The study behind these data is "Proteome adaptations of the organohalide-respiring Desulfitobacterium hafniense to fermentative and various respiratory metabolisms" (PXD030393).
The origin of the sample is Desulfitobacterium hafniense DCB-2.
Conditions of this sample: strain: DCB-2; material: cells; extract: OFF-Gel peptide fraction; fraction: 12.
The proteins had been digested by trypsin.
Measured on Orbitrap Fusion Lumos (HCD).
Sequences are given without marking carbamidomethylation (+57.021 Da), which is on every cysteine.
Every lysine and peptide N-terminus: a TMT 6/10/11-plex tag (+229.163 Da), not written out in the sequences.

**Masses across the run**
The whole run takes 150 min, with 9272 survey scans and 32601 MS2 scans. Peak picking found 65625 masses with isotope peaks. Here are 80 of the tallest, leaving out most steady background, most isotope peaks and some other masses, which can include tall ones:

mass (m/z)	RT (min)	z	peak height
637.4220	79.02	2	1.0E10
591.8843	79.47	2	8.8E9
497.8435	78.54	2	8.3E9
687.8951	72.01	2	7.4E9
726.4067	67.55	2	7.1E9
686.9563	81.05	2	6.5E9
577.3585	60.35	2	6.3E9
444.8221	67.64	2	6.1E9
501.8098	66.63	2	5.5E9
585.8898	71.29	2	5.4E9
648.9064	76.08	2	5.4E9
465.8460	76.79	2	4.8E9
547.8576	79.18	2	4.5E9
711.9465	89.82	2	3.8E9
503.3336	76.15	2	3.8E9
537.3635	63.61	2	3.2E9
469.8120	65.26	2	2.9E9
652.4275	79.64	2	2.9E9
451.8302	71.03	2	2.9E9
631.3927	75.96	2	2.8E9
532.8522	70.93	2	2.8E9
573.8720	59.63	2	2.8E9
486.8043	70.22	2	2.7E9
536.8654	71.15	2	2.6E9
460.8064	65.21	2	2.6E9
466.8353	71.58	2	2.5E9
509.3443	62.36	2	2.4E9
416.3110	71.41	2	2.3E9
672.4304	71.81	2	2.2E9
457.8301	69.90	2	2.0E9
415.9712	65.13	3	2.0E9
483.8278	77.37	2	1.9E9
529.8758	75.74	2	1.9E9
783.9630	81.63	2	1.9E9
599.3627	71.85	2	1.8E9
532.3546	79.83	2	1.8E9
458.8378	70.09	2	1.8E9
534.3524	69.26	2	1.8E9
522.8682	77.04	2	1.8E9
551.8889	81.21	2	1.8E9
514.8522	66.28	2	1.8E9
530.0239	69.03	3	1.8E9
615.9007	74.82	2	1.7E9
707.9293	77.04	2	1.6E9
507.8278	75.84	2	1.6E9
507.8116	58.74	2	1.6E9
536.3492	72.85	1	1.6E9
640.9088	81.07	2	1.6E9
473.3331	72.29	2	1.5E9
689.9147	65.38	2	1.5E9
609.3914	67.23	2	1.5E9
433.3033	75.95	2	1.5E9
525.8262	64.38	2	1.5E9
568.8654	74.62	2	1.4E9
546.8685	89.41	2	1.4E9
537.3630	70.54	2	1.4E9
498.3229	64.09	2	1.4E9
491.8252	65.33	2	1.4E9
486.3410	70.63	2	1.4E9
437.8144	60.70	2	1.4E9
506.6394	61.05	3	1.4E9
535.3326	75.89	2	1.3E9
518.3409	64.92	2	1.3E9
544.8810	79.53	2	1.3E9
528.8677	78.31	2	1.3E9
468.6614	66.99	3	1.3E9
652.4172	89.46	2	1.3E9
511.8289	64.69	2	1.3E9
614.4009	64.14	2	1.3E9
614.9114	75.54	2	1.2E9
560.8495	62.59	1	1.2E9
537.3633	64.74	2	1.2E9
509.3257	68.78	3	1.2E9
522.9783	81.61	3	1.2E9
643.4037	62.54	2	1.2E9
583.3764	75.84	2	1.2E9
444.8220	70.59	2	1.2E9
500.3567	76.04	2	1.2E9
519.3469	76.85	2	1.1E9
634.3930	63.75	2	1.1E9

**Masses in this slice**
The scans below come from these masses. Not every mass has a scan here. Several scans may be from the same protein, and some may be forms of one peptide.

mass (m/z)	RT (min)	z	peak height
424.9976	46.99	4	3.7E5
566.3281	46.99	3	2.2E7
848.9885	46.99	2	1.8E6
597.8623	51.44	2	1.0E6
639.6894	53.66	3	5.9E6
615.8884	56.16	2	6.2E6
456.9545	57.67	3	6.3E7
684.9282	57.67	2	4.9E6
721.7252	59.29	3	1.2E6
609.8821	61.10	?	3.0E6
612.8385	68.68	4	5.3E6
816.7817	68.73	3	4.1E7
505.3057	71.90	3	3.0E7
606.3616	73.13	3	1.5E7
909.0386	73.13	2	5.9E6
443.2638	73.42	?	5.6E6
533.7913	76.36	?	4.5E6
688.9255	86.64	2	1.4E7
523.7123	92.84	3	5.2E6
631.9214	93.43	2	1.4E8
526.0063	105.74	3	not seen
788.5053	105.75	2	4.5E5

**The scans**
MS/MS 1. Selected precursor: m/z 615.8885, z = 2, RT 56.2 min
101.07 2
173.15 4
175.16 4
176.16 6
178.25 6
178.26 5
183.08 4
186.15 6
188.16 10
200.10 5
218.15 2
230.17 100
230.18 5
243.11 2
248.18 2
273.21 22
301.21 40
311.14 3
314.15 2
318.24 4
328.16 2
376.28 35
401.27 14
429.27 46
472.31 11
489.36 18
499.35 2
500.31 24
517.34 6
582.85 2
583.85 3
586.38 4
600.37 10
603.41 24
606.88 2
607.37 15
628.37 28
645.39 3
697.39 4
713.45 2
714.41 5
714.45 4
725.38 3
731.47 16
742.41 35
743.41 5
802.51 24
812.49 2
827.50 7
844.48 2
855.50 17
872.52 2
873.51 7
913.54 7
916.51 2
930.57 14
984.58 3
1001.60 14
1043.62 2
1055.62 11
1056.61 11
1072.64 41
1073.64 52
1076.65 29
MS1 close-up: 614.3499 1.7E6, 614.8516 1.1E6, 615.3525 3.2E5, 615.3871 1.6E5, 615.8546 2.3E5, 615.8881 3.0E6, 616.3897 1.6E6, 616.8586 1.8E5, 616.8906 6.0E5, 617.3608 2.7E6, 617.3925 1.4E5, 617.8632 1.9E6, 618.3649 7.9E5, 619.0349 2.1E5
Explained peaks:
mz,ion
376.28,y1 +K
489.36,y2 +L
603.41,y3 +N
731.47,y4 +Q
802.51,y5 +A
930.57,y6 +Q
301.21,b1 +A
429.27,b2 +Q
500.31,b3 +A
628.37,b4 +Q
742.41,b5 +N
855.50,b6 +L
586.38,y3-NH3
713.45,y4-H2O
714.45,y4-NH3
913.54,y6-NH3
725.38,b5-NH3
273.21,a1
401.27,a2
472.31,a3
600.37,a4
714.41,a5
827.50,a6
606.88,parent-H2O 2+
607.37,parent-NH3 2+
200.10,internal QA
243.11,internal QN
314.15,internal AQN
328.16,internal QAQ
101.07,imm Q
230.17,tag ion
ID: AQAQNLK
Est. probability: 99%
Could also be: none close
From: Ketol-acid reductoisomerase (NADP(+)) (ilvC, B8FU98)

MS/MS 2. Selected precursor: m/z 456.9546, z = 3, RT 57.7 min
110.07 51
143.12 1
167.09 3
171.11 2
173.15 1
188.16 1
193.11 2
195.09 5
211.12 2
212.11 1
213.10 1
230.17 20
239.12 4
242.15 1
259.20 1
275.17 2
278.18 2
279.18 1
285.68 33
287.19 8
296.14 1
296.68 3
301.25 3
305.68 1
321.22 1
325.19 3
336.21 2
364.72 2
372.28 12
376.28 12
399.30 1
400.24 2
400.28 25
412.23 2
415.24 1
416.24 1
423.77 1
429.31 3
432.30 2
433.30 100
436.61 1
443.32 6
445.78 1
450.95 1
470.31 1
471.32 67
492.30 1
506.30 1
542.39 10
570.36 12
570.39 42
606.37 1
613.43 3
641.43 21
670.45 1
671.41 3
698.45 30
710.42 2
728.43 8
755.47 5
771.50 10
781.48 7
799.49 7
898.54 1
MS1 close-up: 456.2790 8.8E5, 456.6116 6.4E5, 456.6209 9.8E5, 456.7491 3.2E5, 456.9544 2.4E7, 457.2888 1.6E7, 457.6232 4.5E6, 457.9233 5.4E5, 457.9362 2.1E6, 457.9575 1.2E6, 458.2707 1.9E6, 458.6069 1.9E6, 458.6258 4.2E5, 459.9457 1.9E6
Explained peaks:
mz,ion
376.28,y1 +K
433.30,y2 +G
570.36,y3 +H
285.68,y3 2+
671.41,y4 +T
336.21,y4 2+
728.43,y5 +G
364.72,y5 2+
400.24,y6 2+ +A
898.54,y7 +V
287.19,b1 +G
400.28,b2 +I
471.32,b3 +A
570.39,b4 +V
641.43,b5 +A
698.45,b6 +G
799.49,b7 +T
710.42,y5-H2O
781.48,b7-H2O
259.20,a1
372.28,a2
443.32,a3
542.39,a4
613.43,a5
670.45,a6
771.50,a7
450.95,parent-H2O 3+
143.12,internal AV-CO
167.09,internal HG-CO
171.11,internal AV
195.09,internal HG
211.12,internal TH-CO
239.12,internal TH
242.15,internal AVA
296.14,internal GTH
110.07,imm H
230.17,tag ion
ID: GIAVAGTHGK
Est. probability: 99%
Could also be: none close
From: UDP-N-acetylmuramate--L-alanine ligase (murC, Q24ZG1)

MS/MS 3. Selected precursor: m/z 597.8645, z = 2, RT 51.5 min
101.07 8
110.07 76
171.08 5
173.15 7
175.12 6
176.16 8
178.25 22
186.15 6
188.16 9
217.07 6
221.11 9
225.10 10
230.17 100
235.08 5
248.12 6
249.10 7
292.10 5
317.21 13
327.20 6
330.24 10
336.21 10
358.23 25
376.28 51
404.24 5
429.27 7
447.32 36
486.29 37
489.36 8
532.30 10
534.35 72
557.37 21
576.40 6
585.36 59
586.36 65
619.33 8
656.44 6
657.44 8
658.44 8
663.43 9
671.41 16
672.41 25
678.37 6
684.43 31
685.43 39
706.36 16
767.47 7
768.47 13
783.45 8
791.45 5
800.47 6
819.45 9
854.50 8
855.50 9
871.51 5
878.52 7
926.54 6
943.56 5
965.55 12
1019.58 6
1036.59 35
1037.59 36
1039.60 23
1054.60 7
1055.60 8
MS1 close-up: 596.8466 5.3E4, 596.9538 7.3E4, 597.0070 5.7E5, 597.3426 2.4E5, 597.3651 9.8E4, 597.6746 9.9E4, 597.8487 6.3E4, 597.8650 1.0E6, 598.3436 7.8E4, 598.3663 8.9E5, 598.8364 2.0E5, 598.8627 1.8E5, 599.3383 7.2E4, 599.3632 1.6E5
Explained peaks:
mz,ion
376.28,y1 +K
489.36,y2 +I
576.40,y3 +S
663.43,y4 +S
878.52,y6 +SQ
317.21,b1 +S
404.24,b2 +S
532.30,b3 +Q
619.33,b4 +S
706.36,b5 +S
819.45,b6 +I
678.37,a5
791.45,a6
101.07,imm Q
230.17,tag ion
ID: SSQSSIK
Est. probability: 90%
Could also be: none close
From: Phage shock protein A, PspA (Dhaf_3075, B8G037)

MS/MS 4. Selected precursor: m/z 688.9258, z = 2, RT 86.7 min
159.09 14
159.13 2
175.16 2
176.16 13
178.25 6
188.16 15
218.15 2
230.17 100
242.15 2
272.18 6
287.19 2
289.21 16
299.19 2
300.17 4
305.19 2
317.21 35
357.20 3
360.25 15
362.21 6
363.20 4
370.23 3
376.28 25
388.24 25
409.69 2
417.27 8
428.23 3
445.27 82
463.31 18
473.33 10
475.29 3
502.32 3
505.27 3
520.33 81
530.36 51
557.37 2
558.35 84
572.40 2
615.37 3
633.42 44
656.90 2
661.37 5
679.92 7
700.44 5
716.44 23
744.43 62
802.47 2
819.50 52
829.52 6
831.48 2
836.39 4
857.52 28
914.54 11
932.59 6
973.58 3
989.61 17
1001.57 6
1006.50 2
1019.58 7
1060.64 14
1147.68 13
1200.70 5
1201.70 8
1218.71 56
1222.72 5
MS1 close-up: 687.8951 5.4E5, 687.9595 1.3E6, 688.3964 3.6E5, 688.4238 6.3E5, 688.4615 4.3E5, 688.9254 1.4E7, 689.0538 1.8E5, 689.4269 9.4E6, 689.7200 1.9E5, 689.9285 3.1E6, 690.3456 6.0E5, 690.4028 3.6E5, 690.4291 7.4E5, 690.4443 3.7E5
Explained peaks:
mz,ion
376.28,y1 +K
463.31,y2 +S
520.33,y3 +G
633.42,y4 +I
819.50,y5 +W
932.59,y6 +I
989.61,y7 +G
1060.64,y8 +A
317.21,b1 +S
388.24,b2 +A
445.27,b3 +G
558.35,b4 +I
744.43,b5 +W
857.52,b6 +I
914.54,b7 +G
1001.57,b8 +S
502.32,y3-H2O
802.47,y5-NH3
370.23,b2-H2O
289.21,a1
360.25,a2
417.27,a3
530.36,a4
716.44,a5
829.52,a6
973.58,a8
679.92,parent-H2O 2+
242.15,internal AGI
272.18,internal IW-CO
300.17,internal IW
357.20,internal GIW
428.23,internal AGIW
159.09,imm W
230.17,tag ion
ID: SAGIWIGSK
Est. probability: 99%
Could also be: none close
From: Reductive dehalogenase (Dhaf_0713, B8FVZ1)

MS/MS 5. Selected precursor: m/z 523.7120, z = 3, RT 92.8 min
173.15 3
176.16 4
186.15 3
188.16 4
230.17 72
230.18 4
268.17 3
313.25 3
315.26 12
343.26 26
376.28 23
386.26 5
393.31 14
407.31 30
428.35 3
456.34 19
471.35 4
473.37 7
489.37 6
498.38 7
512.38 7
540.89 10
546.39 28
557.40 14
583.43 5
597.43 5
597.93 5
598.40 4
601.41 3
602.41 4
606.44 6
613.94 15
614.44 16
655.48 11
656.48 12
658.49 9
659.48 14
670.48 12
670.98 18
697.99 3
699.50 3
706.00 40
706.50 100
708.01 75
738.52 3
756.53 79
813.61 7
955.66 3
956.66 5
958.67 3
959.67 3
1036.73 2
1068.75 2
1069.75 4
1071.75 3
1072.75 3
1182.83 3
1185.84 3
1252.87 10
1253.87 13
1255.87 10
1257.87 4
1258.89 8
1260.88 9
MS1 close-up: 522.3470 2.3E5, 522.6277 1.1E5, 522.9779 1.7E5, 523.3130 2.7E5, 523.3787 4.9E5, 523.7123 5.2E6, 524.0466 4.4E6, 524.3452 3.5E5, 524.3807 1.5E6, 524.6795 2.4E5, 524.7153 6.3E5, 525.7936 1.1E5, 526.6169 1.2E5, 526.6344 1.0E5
Explained peaks:
mz,ion
376.28,y1 +K
489.37,y2 +I
546.39,y3 +G
756.53,y5 +PL
557.40,y6 2+ +K
613.94,y7 2+ +L
343.26,b1 +L
456.34,b2 +L
813.61,b3 +K
407.31,b3 2+
512.38,b5 2+ +PL
540.89,b6 2+ +G
597.43,b7 2+ +I
471.35,y2-H2O
315.26,a1
428.35,a2
268.17,internal PLG
230.17,tag ion
597.93,b7 2+ isotope
614.44,y7 2+ isotope
ID: LLKPLGIK
Est. probability: 99%
Could also be: none close
From: Recombination protein RecR (recR, B8FY16)

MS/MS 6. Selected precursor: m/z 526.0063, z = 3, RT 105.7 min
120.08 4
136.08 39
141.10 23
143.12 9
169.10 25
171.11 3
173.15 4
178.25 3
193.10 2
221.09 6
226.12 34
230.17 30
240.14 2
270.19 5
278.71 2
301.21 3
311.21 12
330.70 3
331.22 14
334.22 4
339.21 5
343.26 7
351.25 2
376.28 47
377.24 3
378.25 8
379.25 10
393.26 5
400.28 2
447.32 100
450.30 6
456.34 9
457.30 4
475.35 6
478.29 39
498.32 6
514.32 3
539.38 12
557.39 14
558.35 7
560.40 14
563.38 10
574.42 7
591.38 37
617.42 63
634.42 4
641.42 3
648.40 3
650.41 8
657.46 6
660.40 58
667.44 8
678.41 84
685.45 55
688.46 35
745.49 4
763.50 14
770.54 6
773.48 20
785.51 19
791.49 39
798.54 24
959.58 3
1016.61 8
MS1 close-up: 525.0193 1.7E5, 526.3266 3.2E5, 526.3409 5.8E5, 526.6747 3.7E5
Explained peaks:
mz,ion
376.28,y1 +K
447.32,y2 +A
560.40,y3 +I
617.42,y4 +G
688.46,y5 +A
785.51,y6 +P
393.26,y6 2+
331.22,b1 +T
478.29,b2 +F
591.38,b3 +I
678.41,b4 +S
791.49,b5 +L
959.58,b7 +PA
1016.61,b8 +G
660.40,b4-H2O
773.48,b5-H2O
450.30,a2
563.38,a3
650.41,a4
763.50,a5
141.10,internal PA-CO
143.12,internal GI-CO
169.10,internal PA
171.11,internal GI
226.12,internal PAG
339.21,internal LPAG
120.08,imm F
230.17,tag ion
ID: TFISLPAGIAK
Est. probability: 99%
Could also be: none close
From: SNARE associated Golgi protein (Dhaf_3002, B8FYV2)

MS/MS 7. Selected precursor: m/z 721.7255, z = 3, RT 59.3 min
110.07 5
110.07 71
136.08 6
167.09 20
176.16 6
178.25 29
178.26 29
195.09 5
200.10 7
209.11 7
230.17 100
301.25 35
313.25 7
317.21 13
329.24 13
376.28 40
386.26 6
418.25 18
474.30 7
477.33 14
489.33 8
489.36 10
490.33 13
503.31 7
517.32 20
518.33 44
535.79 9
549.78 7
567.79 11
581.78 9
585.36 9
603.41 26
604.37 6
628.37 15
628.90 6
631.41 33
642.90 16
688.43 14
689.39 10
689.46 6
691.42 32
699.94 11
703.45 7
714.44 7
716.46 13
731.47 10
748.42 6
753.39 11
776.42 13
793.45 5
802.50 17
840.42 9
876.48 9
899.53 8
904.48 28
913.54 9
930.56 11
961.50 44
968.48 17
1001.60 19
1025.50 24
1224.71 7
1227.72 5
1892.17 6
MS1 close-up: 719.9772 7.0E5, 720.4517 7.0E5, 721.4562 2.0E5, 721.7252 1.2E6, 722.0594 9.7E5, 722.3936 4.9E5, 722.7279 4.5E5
Relative to scan 1, the neutral mass is about 932.39 Da heavier. Recurring here: that scan's y1, y2, y3, y4, y5 and y6.
Explained peaks:
mz,ion
376.28,y1 +K
489.36,y2 +L
603.41,y3 +N
731.47,y4 +Q
802.50,y5 +A
930.56,y6 +Q
1001.60,y7 +A
329.24,b1 +V
753.39,b5
840.42,b6 +S
968.48,b7 +Q
1025.50,b8 +G
581.78,b9 2+ +H
714.44,y4-NH3
913.54,y6-NH3
689.39,b5-CH4SO
776.42,b6-CH4SO
904.48,b7-CH4SO
961.50,b8-CH4SO
301.25,a1
110.07,imm H
136.08,imm Y
230.17,tag ion
ID: VM[Oxidation]GYGSQGHAQAQNLK
Est. probability: 99%
Could also be: none close
From: Ketol-acid reductoisomerase (NADP(+)) (ilvC, B8FU98)

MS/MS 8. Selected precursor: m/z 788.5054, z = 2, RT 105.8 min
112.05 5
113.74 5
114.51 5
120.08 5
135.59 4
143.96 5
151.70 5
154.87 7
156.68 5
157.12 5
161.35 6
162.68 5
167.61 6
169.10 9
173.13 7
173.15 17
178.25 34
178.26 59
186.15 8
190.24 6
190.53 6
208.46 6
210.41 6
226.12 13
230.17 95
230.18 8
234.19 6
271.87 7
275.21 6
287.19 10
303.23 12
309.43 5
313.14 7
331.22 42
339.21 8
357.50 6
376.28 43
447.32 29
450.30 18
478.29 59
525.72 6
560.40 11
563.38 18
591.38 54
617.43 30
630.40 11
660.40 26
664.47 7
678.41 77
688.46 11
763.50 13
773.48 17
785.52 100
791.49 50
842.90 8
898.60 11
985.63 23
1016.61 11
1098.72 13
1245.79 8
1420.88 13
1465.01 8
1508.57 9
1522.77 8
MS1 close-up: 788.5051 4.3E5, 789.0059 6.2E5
The same neutral mass as scan 6, in a different charge state and at about the same time. Recurring here: that scan's b5, b8, y1, y2, y3, y4, y5 and y6.
Explained peaks:
mz,ion
376.28,y1 +K
447.32,y2 +A
560.40,y3 +I
617.43,y4 +G
688.46,y5 +A
785.52,y6 +P
898.60,y7 +L
985.63,y8 +S
1098.72,y9 +I
1245.79,y10 +F
331.22,b1 +T
478.29,b2 +F
591.38,b3 +I
678.41,b4 +S
791.49,b5 +L
1016.61,b8 +PAG
660.40,b4-H2O
773.48,b5-H2O
303.23,a1
450.30,a2
563.38,a3
763.50,a5
169.10,internal PA
226.12,internal PAG
339.21,internal LPAG
120.08,imm F
230.17,tag ion
ID: TFISLPAGIAK
Est. probability: 99%
Could also be: none close
From: SNARE associated Golgi protein (Dhaf_3002, B8FYV2)

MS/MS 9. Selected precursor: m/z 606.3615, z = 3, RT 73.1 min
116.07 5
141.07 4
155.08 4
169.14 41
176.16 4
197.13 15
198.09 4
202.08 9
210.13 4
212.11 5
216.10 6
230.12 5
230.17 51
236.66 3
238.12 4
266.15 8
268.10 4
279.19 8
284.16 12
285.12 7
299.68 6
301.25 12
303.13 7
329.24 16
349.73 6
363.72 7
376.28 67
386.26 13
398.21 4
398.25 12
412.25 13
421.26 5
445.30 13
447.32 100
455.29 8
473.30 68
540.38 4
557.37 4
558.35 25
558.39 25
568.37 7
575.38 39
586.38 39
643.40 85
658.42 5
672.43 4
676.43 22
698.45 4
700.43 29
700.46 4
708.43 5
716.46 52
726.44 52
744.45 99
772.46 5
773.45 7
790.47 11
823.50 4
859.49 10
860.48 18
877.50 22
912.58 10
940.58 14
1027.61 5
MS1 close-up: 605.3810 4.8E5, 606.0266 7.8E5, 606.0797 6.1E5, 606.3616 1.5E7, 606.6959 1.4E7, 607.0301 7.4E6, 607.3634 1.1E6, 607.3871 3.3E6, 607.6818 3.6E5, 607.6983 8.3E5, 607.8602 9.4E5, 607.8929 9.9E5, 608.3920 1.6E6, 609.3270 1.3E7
Explained peaks:
mz,ion
376.28,y1 +K
447.32,y2 +A
575.38,y3 +Q
676.43,y4 +T
790.47,y5 +N
877.50,y6 +S
329.24,b1 +V
386.26,b2 +G
473.30,b3 +S
586.38,b4 +I
643.40,b5 +G
744.45,b6 +T
940.58,b8 +PV
1027.61,b9 +S
557.37,y3-H2O
558.35,y3-NH3
658.42,y4-H2O
772.46,y5-H2O
773.45,y5-NH3
859.49,y6-H2O
860.48,y6-NH3
455.29,b3-H2O
568.37,b4-H2O
726.44,b6-H2O
823.50,b7-H2O
301.25,a1
445.30,a3
558.39,a4
716.46,a6
912.58,a8
169.14,internal PV-CO
197.13,internal PV
198.09,internal NT-H2O
202.08,internal SN
212.11,internal TQ-H2O
216.10,internal NT
230.12,internal TQ
266.15,internal PVS-H2O
284.16,internal PVS
285.12,internal SNT-H2O
303.13,internal SNT
398.21,internal PVSN
230.17,tag ion
ID: VGSIGTPVSNTQAK
Est. probability: 99%
Could also be: none close
From: AMP-dependent synthetase and ligase (Dhaf_3638, B8FQW8)

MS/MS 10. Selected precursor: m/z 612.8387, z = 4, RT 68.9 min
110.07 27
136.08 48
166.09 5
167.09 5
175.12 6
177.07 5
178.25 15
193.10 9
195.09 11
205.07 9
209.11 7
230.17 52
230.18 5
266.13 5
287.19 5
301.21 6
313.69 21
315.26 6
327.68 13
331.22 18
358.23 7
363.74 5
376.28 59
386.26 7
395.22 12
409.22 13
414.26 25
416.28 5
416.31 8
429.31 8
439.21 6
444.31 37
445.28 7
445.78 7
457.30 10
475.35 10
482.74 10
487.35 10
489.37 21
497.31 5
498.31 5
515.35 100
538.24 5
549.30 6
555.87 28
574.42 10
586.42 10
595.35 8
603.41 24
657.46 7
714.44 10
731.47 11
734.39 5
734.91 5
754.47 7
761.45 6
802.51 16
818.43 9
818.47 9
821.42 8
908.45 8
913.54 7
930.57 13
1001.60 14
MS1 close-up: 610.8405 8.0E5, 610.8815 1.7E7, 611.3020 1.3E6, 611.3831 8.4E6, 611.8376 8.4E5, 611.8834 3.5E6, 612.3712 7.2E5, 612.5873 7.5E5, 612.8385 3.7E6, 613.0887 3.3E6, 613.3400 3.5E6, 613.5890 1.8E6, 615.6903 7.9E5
Relative to scan 7, the neutral mass is about 285.17 Da heavier. Shared peaks include that scan's y1, y2, y3, y4, y5, y6 and y7.
Explained peaks:
mz,ion
376.28,y1 +K
489.37,y2 +L
603.41,y3 +N
731.47,y4 +Q
802.51,y5 +A
930.57,y6 +Q
1001.60,y7 +A
331.22,b1 +T
444.31,b2 +I
515.35,b3 +A
761.45,b5 +VM[Oxidation]
818.47,b6 +G
714.44,y4-NH3
913.54,y6-NH3
754.47,b6-CH4SO
416.31,a2
487.35,a3
167.09,internal GH-CO
177.07,internal M[Oxidation]G-CO
195.09,internal GH
205.07,internal M[Oxidation]G
209.11,internal HA
266.13,internal GHA
110.07,imm H
136.08,imm Y
230.17,tag ion
ID: TIAVM[Oxidation]GYGSQGHAQAQNLK
Est. probability: 99%
Could also be: none close
From: Ketol-acid reductoisomerase (NADP(+)) (ilvC, B8FU98)

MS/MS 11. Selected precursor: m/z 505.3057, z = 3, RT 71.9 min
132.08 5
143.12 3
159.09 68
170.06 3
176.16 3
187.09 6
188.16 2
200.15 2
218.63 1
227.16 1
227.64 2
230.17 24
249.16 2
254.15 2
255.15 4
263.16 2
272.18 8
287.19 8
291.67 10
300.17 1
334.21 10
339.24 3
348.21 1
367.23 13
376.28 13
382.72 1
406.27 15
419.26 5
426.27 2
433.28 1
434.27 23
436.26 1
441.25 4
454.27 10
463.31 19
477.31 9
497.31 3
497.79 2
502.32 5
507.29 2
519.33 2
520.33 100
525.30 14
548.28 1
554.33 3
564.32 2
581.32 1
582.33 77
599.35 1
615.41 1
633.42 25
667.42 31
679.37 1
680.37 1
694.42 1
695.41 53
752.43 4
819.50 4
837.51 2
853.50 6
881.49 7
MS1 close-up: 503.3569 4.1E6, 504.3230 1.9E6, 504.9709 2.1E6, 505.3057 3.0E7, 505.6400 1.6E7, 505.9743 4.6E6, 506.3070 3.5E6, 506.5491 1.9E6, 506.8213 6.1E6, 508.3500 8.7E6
Against scan 4, the neutral mass is about 137.06 Da heavier. Recurring here: scan 4's y1, y2, y3, y4 and y5. Moved by the same mass: scan 4's b1 to 454.27 (b2 here), b2 to 525.30 (b3 here), b3 to 582.33 (b4 here), b4 to 695.41 (b5 here), b5 to 881.49 (b6 here).
Explained peaks:
mz,ion
376.28,y1 +K
463.31,y2 +S
520.33,y3 +G
633.42,y4 +I
819.50,y5 +W
367.23,b1 +H
454.27,b2 +S
227.64,b2 2+
525.30,b3 +A
263.16,b3 2+
582.33,b4 +G
291.67,b4 2+
695.41,b5 +I
348.21,b5 2+
881.49,b6 +W
441.25,b6 2+
497.79,b7 2+ +I
502.32,y3-H2O
615.41,y4-H2O
436.26,b2-H2O
218.63,b2-H2O 2+
507.29,b3-H2O
254.15,b3-H2O 2+
564.32,b4-H2O
339.24,a1
426.27,a2
497.31,a3
554.33,a4
667.42,a5
853.50,a6
272.18,internal IW-CO
300.17,internal IW
159.09,imm W
230.17,tag ion
ID: HSAGIWIGSK
Est. probability: 99%
Could also be: none close
From: Reductive dehalogenase (Dhaf_0713, B8FVZ1)

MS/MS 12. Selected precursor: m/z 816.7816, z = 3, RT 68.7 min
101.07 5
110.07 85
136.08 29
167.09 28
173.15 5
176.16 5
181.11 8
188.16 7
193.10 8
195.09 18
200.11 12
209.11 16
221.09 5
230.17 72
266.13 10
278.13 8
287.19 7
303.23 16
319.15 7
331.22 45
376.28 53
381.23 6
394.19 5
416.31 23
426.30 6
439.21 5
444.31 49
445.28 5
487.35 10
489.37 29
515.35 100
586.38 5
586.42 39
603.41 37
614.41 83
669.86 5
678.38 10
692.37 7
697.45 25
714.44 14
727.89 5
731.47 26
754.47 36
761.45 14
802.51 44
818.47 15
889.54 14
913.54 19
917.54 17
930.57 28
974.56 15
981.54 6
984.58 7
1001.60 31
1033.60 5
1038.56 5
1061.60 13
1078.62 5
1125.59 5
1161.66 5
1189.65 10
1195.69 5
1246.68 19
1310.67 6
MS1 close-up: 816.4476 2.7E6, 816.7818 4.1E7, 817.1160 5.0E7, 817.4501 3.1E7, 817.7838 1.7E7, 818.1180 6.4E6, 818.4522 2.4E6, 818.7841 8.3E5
Same neutral mass as scan 10, at another charge and at about the same time. The peaks in common include that scan's b6, y1, y2, y3, y4, y5, y6 and y7.
Explained peaks:
mz,ion
376.28,y1 +K
489.37,y2 +L
603.41,y3 +N
731.47,y4 +Q
802.51,y5 +A
930.57,y6 +Q
1001.60,y7 +A
1195.69,y9 +GH
331.22,b1 +T
444.31,b2 +I
515.35,b3 +A
614.41,b4 +V
761.45,b5 +M[Oxidation]
818.47,b6 +G
981.54,b7 +Y
1038.56,b8 +G
1125.59,b9 +S
1310.67,b11 +QG
586.38,y3-NH3
714.44,y4-NH3
913.54,y6-NH3
984.58,y7-NH3
426.30,b2-H2O
697.45,b5-CH4SO
754.47,b6-CH4SO
917.54,b7-CH4SO
974.56,b8-CH4SO
1061.60,b9-CH4SO
1189.65,b10-CH4SO
1246.68,b11-CH4SO
303.23,a1
416.31,a2
487.35,a3
586.42,a4
167.09,internal GH-CO
181.11,internal HA-CO
193.10,internal GY-CO
195.09,internal GH
200.11,internal AQ
209.11,internal HA
221.09,internal GY
266.13,internal GHA
394.19,internal QGHA
101.07,imm Q
110.07,imm H
136.08,imm Y
230.17,tag ion
ID: TIAVM[Oxidation]GYGSQGHAQAQNLK
Est. probability: 99%
Could also be: none close
From: Ketol-acid reductoisomerase (NADP(+)) (ilvC, B8FU98)

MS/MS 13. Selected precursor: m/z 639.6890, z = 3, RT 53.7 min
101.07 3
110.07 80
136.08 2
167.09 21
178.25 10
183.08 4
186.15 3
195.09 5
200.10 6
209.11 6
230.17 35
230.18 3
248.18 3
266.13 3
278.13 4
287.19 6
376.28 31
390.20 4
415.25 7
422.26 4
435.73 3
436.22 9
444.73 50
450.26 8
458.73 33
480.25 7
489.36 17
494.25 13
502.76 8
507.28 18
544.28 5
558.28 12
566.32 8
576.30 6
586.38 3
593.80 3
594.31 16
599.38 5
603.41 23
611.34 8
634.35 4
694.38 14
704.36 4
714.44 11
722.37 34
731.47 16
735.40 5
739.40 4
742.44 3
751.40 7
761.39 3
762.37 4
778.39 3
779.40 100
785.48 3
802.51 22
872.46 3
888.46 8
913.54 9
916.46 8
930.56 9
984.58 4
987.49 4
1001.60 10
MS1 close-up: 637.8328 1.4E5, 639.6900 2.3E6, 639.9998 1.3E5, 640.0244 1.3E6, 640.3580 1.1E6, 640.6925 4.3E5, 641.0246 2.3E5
Against scan 1, the neutral mass is about 686.28 Da heavier. Shared peaks include that scan's y1, y2, y3, y4, y5 and y6. Moved by the same mass: that scan's b1 to 987.49 (b8 here).
Explained peaks:
mz,ion
376.28,y1 +K
489.36,y2 +L
603.41,y3 +N
731.47,y4 +Q
802.51,y5 +A
930.56,y6 +Q
1001.60,y7 +A
287.19,b1 +G
450.26,b2 +Y
507.28,b3 +G
594.31,b4 +S
722.37,b5 +Q
779.40,b6 +G
916.46,b7 +H
458.73,b7 2+
987.49,b8 +A
494.25,b8 2+
558.28,b9 2+ +Q
593.80,b10 2+ +A
586.38,y3-NH3
714.44,y4-NH3
785.48,y5-NH3
913.54,y6-NH3
984.58,y7-NH3
576.30,b4-H2O
704.36,b5-H2O
761.39,b6-H2O
762.37,b6-NH3
422.26,a2
566.32,a4
694.38,a5
751.40,a6
888.46,a7
167.09,internal GH-CO
195.09,internal GH
200.10,internal AQ
209.11,internal HA
266.13,internal GHA
101.07,imm Q
110.07,imm H
136.08,imm Y
230.17,tag ion
ID: GYGSQGHAQAQNLK
Est. probability: 99%
Could also be: none close
From: Ketol-acid reductoisomerase (NADP(+)) (ilvC, B8FU98)

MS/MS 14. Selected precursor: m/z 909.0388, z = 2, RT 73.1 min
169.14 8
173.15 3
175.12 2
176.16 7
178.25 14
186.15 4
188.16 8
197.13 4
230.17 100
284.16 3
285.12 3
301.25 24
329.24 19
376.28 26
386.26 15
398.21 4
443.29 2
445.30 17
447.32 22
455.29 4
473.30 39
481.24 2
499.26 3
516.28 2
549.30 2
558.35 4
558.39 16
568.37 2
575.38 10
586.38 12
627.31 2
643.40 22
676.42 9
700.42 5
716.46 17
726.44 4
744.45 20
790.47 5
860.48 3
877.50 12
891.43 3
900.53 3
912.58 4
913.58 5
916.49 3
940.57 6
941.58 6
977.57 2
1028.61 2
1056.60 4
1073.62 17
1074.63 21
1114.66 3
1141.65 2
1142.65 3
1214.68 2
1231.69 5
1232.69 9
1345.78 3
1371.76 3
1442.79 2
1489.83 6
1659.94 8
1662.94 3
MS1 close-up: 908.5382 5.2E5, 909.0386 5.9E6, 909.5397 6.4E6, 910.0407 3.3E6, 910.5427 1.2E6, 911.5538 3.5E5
The same neutral mass as scan 9, at another charge and at about the same time. Recurring here: that scan's b6, b8, y1, y2, y3, y4, y5 and y6.
Explained peaks:
mz,ion
376.28,y1 +K
447.32,y2 +A
575.38,y3 +Q
676.42,y4 +T
790.47,y5 +N
877.50,y6 +S
1073.62,y8 +PV
1231.69,y10 +GT
329.24,b1 +V
386.26,b2 +G
473.30,b3 +S
586.38,b4 +I
643.40,b5 +G
744.45,b6 +T
940.57,b8 +PV
1141.65,b10 +SN
558.35,y3-NH3
860.48,y6-NH3
1056.60,y8-NH3
455.29,b3-H2O
568.37,b4-H2O
726.44,b6-H2O
301.25,a1
445.30,a3
558.39,a4
716.46,a6
912.58,a8
900.53,parent-NH3 2+
169.14,internal PV-CO
197.13,internal PV
284.16,internal PVS
398.21,internal PVSN
499.26,internal PVSNT
627.31,internal PVSNTQ
230.17,tag ion
941.58,b8 isotope
1074.63,y8 isotope
ID: VGSIGTPVSNTQAK
Est. probability: 99%
Could also be: none close
From: AMP-dependent synthetase and ligase (Dhaf_3638, B8FQW8)

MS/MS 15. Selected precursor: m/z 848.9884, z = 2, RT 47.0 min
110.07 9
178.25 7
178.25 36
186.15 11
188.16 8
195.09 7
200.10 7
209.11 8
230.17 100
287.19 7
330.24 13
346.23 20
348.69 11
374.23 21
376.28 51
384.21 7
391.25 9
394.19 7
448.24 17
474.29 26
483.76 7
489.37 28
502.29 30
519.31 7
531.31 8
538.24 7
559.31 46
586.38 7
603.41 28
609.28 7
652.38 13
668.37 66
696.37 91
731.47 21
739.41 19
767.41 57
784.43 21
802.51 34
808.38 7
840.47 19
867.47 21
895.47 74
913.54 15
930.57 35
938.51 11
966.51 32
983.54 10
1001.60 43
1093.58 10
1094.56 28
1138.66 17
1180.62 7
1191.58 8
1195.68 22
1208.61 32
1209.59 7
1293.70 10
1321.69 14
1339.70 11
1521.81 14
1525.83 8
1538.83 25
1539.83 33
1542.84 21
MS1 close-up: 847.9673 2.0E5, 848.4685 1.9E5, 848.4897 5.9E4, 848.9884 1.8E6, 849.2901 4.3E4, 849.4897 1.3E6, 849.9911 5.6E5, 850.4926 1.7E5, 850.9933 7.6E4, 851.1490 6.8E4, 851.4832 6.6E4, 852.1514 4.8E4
Relative to scan 13, the neutral mass is about 220.08 Da lighter. The peaks in common include that scan's b1, y1, y2, y3, y4, y5, y6 and y7. Shifted by that mass: scan 13's b4 to 374.23 (b2 here), b5 to 502.29 (b3 here), b6 to 559.31 (b4 here), b7 to 696.37 (b5 here), b8 to 767.41 (b6 here).
Explained peaks:
mz,ion
376.28,y1 +K
489.37,y2 +L
603.41,y3 +N
731.47,y4 +Q
802.51,y5 +A
930.57,y6 +Q
1001.60,y7 +A
1138.66,y8 +H
1195.68,y9 +G
287.19,b1 +G
374.23,b2 +S
502.29,b3 +Q
559.31,b4 +G
696.37,b5 +H
767.41,b6 +A
384.21,b6 2+
895.47,b7 +Q
448.24,b7 2+
966.51,b8 +A
483.76,b8 2+
1094.56,b9 +Q
1208.61,b10 +N
1321.69,b11 +L
586.38,y3-NH3
913.54,y6-NH3
1191.58,b10-NH3
346.23,a2
474.29,a3
531.31,a4
668.37,a5
739.41,a6
867.47,a7
938.51,a8
1180.62,a10
1293.70,a11
840.47,parent-NH3 2+
195.09,internal GH
200.10,internal AQ
209.11,internal HA
394.19,internal QGHA
110.07,imm H
230.17,tag ion
ID: GSQGHAQAQNLK
Est. probability: 99%
Could also be: none close
From: Ketol-acid reductoisomerase (NADP(+)) (ilvC, B8FU98)

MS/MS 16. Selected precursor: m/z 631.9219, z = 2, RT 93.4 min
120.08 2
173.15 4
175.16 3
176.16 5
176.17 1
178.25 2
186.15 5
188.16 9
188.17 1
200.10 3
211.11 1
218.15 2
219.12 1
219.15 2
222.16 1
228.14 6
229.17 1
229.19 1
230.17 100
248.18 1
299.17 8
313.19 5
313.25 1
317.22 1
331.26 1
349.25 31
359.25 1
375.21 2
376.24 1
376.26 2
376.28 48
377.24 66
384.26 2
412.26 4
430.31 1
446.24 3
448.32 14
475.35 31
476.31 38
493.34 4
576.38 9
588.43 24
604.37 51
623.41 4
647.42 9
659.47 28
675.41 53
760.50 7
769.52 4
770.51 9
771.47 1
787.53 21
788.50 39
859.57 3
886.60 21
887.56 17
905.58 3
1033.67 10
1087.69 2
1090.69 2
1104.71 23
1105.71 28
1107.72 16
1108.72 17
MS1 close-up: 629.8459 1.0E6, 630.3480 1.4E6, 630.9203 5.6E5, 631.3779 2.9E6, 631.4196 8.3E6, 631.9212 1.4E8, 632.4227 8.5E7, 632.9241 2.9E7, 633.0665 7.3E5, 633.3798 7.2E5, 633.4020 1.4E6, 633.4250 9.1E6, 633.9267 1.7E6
Explained peaks:
mz,ion
376.28,y1 +K
475.35,y2 +V
588.43,y3 +L
659.47,y4 +A
787.53,y5 +Q
886.60,y6 +V
377.24,b1 +F
476.31,b2 +V
604.37,b3 +Q
675.41,b4 +A
788.50,b5 +L
887.56,b6 +V
359.25,y1-NH3
770.51,y5-NH3
771.47,b5-NH3
349.25,a1
448.32,a2
576.38,a3
647.42,a4
760.50,a5
859.57,a6
623.41,parent-NH3 2+
200.10,internal QA
228.14,internal VQ
299.17,internal VQA
313.19,internal QAL
412.26,internal VQAL
120.08,imm F
230.17,tag ion
ID: FVQALVK
Est. probability: 99%
Could also be: none close
From: Purine nucleoside phosphorylase (Dhaf_3448, B8FPN4)

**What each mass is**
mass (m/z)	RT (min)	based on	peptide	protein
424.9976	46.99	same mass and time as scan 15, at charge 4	GSQGHAQAQNLK	ilvC
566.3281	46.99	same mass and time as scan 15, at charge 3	GSQGHAQAQNLK	ilvC
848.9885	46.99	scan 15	GSQGHAQAQNLK	ilvC
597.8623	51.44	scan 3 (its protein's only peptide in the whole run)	SSQSSIK	Phage shock protein A, PspA (B8G037) (rests on one peptide)
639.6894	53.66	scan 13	GYGSQGHAQAQNLK	ilvC
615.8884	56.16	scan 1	AQAQNLK	ilvC
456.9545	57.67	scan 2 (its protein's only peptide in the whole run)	GIAVAGTHGK	murC (rests on one peptide)
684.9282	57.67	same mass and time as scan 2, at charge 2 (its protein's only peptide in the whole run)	GIAVAGTHGK	murC (rests on one peptide)
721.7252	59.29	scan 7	VM[Oxidation]GYGSQGHAQAQNLK	ilvC
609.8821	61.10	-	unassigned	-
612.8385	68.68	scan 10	TIAVM[Oxidation]GYGSQGHAQAQNLK	ilvC
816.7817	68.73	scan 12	TIAVM[Oxidation]GYGSQGHAQAQNLK	ilvC
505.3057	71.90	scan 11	HSAGIWIGSK	Reductive dehalogenase (B8FVZ1)
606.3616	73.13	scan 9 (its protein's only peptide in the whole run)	VGSIGTPVSNTQAK	AMP-dependent synthetase and ligase (B8FQW8) (rests on one peptide)
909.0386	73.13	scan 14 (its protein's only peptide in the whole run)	VGSIGTPVSNTQAK	AMP-dependent synthetase and ligase (B8FQW8) (rests on one peptide)
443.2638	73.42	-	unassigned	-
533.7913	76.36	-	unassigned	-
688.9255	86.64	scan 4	SAGIWIGSK	Reductive dehalogenase (B8FVZ1)
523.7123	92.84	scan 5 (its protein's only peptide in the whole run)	LLKPLGIK	recR (rests on one peptide)
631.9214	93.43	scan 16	FVQALVK	Purine nucleoside phosphorylase (B8FPN4)
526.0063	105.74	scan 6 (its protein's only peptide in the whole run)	TFISLPAGIAK	SNARE associated Golgi protein (B8FYV2) (rests on one peptide)
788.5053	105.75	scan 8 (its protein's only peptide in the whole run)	TFISLPAGIAK	SNARE associated Golgi protein (B8FYV2) (rests on one peptide)

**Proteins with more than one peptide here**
- Scans 1, 7, 10, 12, 13 and 15: 5 peptides of Ketol-acid reductoisomerase (NADP(+)) (ilvC, B8FU98). These scans cover residues 19-37 of its 333 residues.
- Scans 4 and 11: 2 peptides of Reductive dehalogenase (Dhaf_0713, B8FVZ1). These scans cover residues 408-417 of its 458 residues.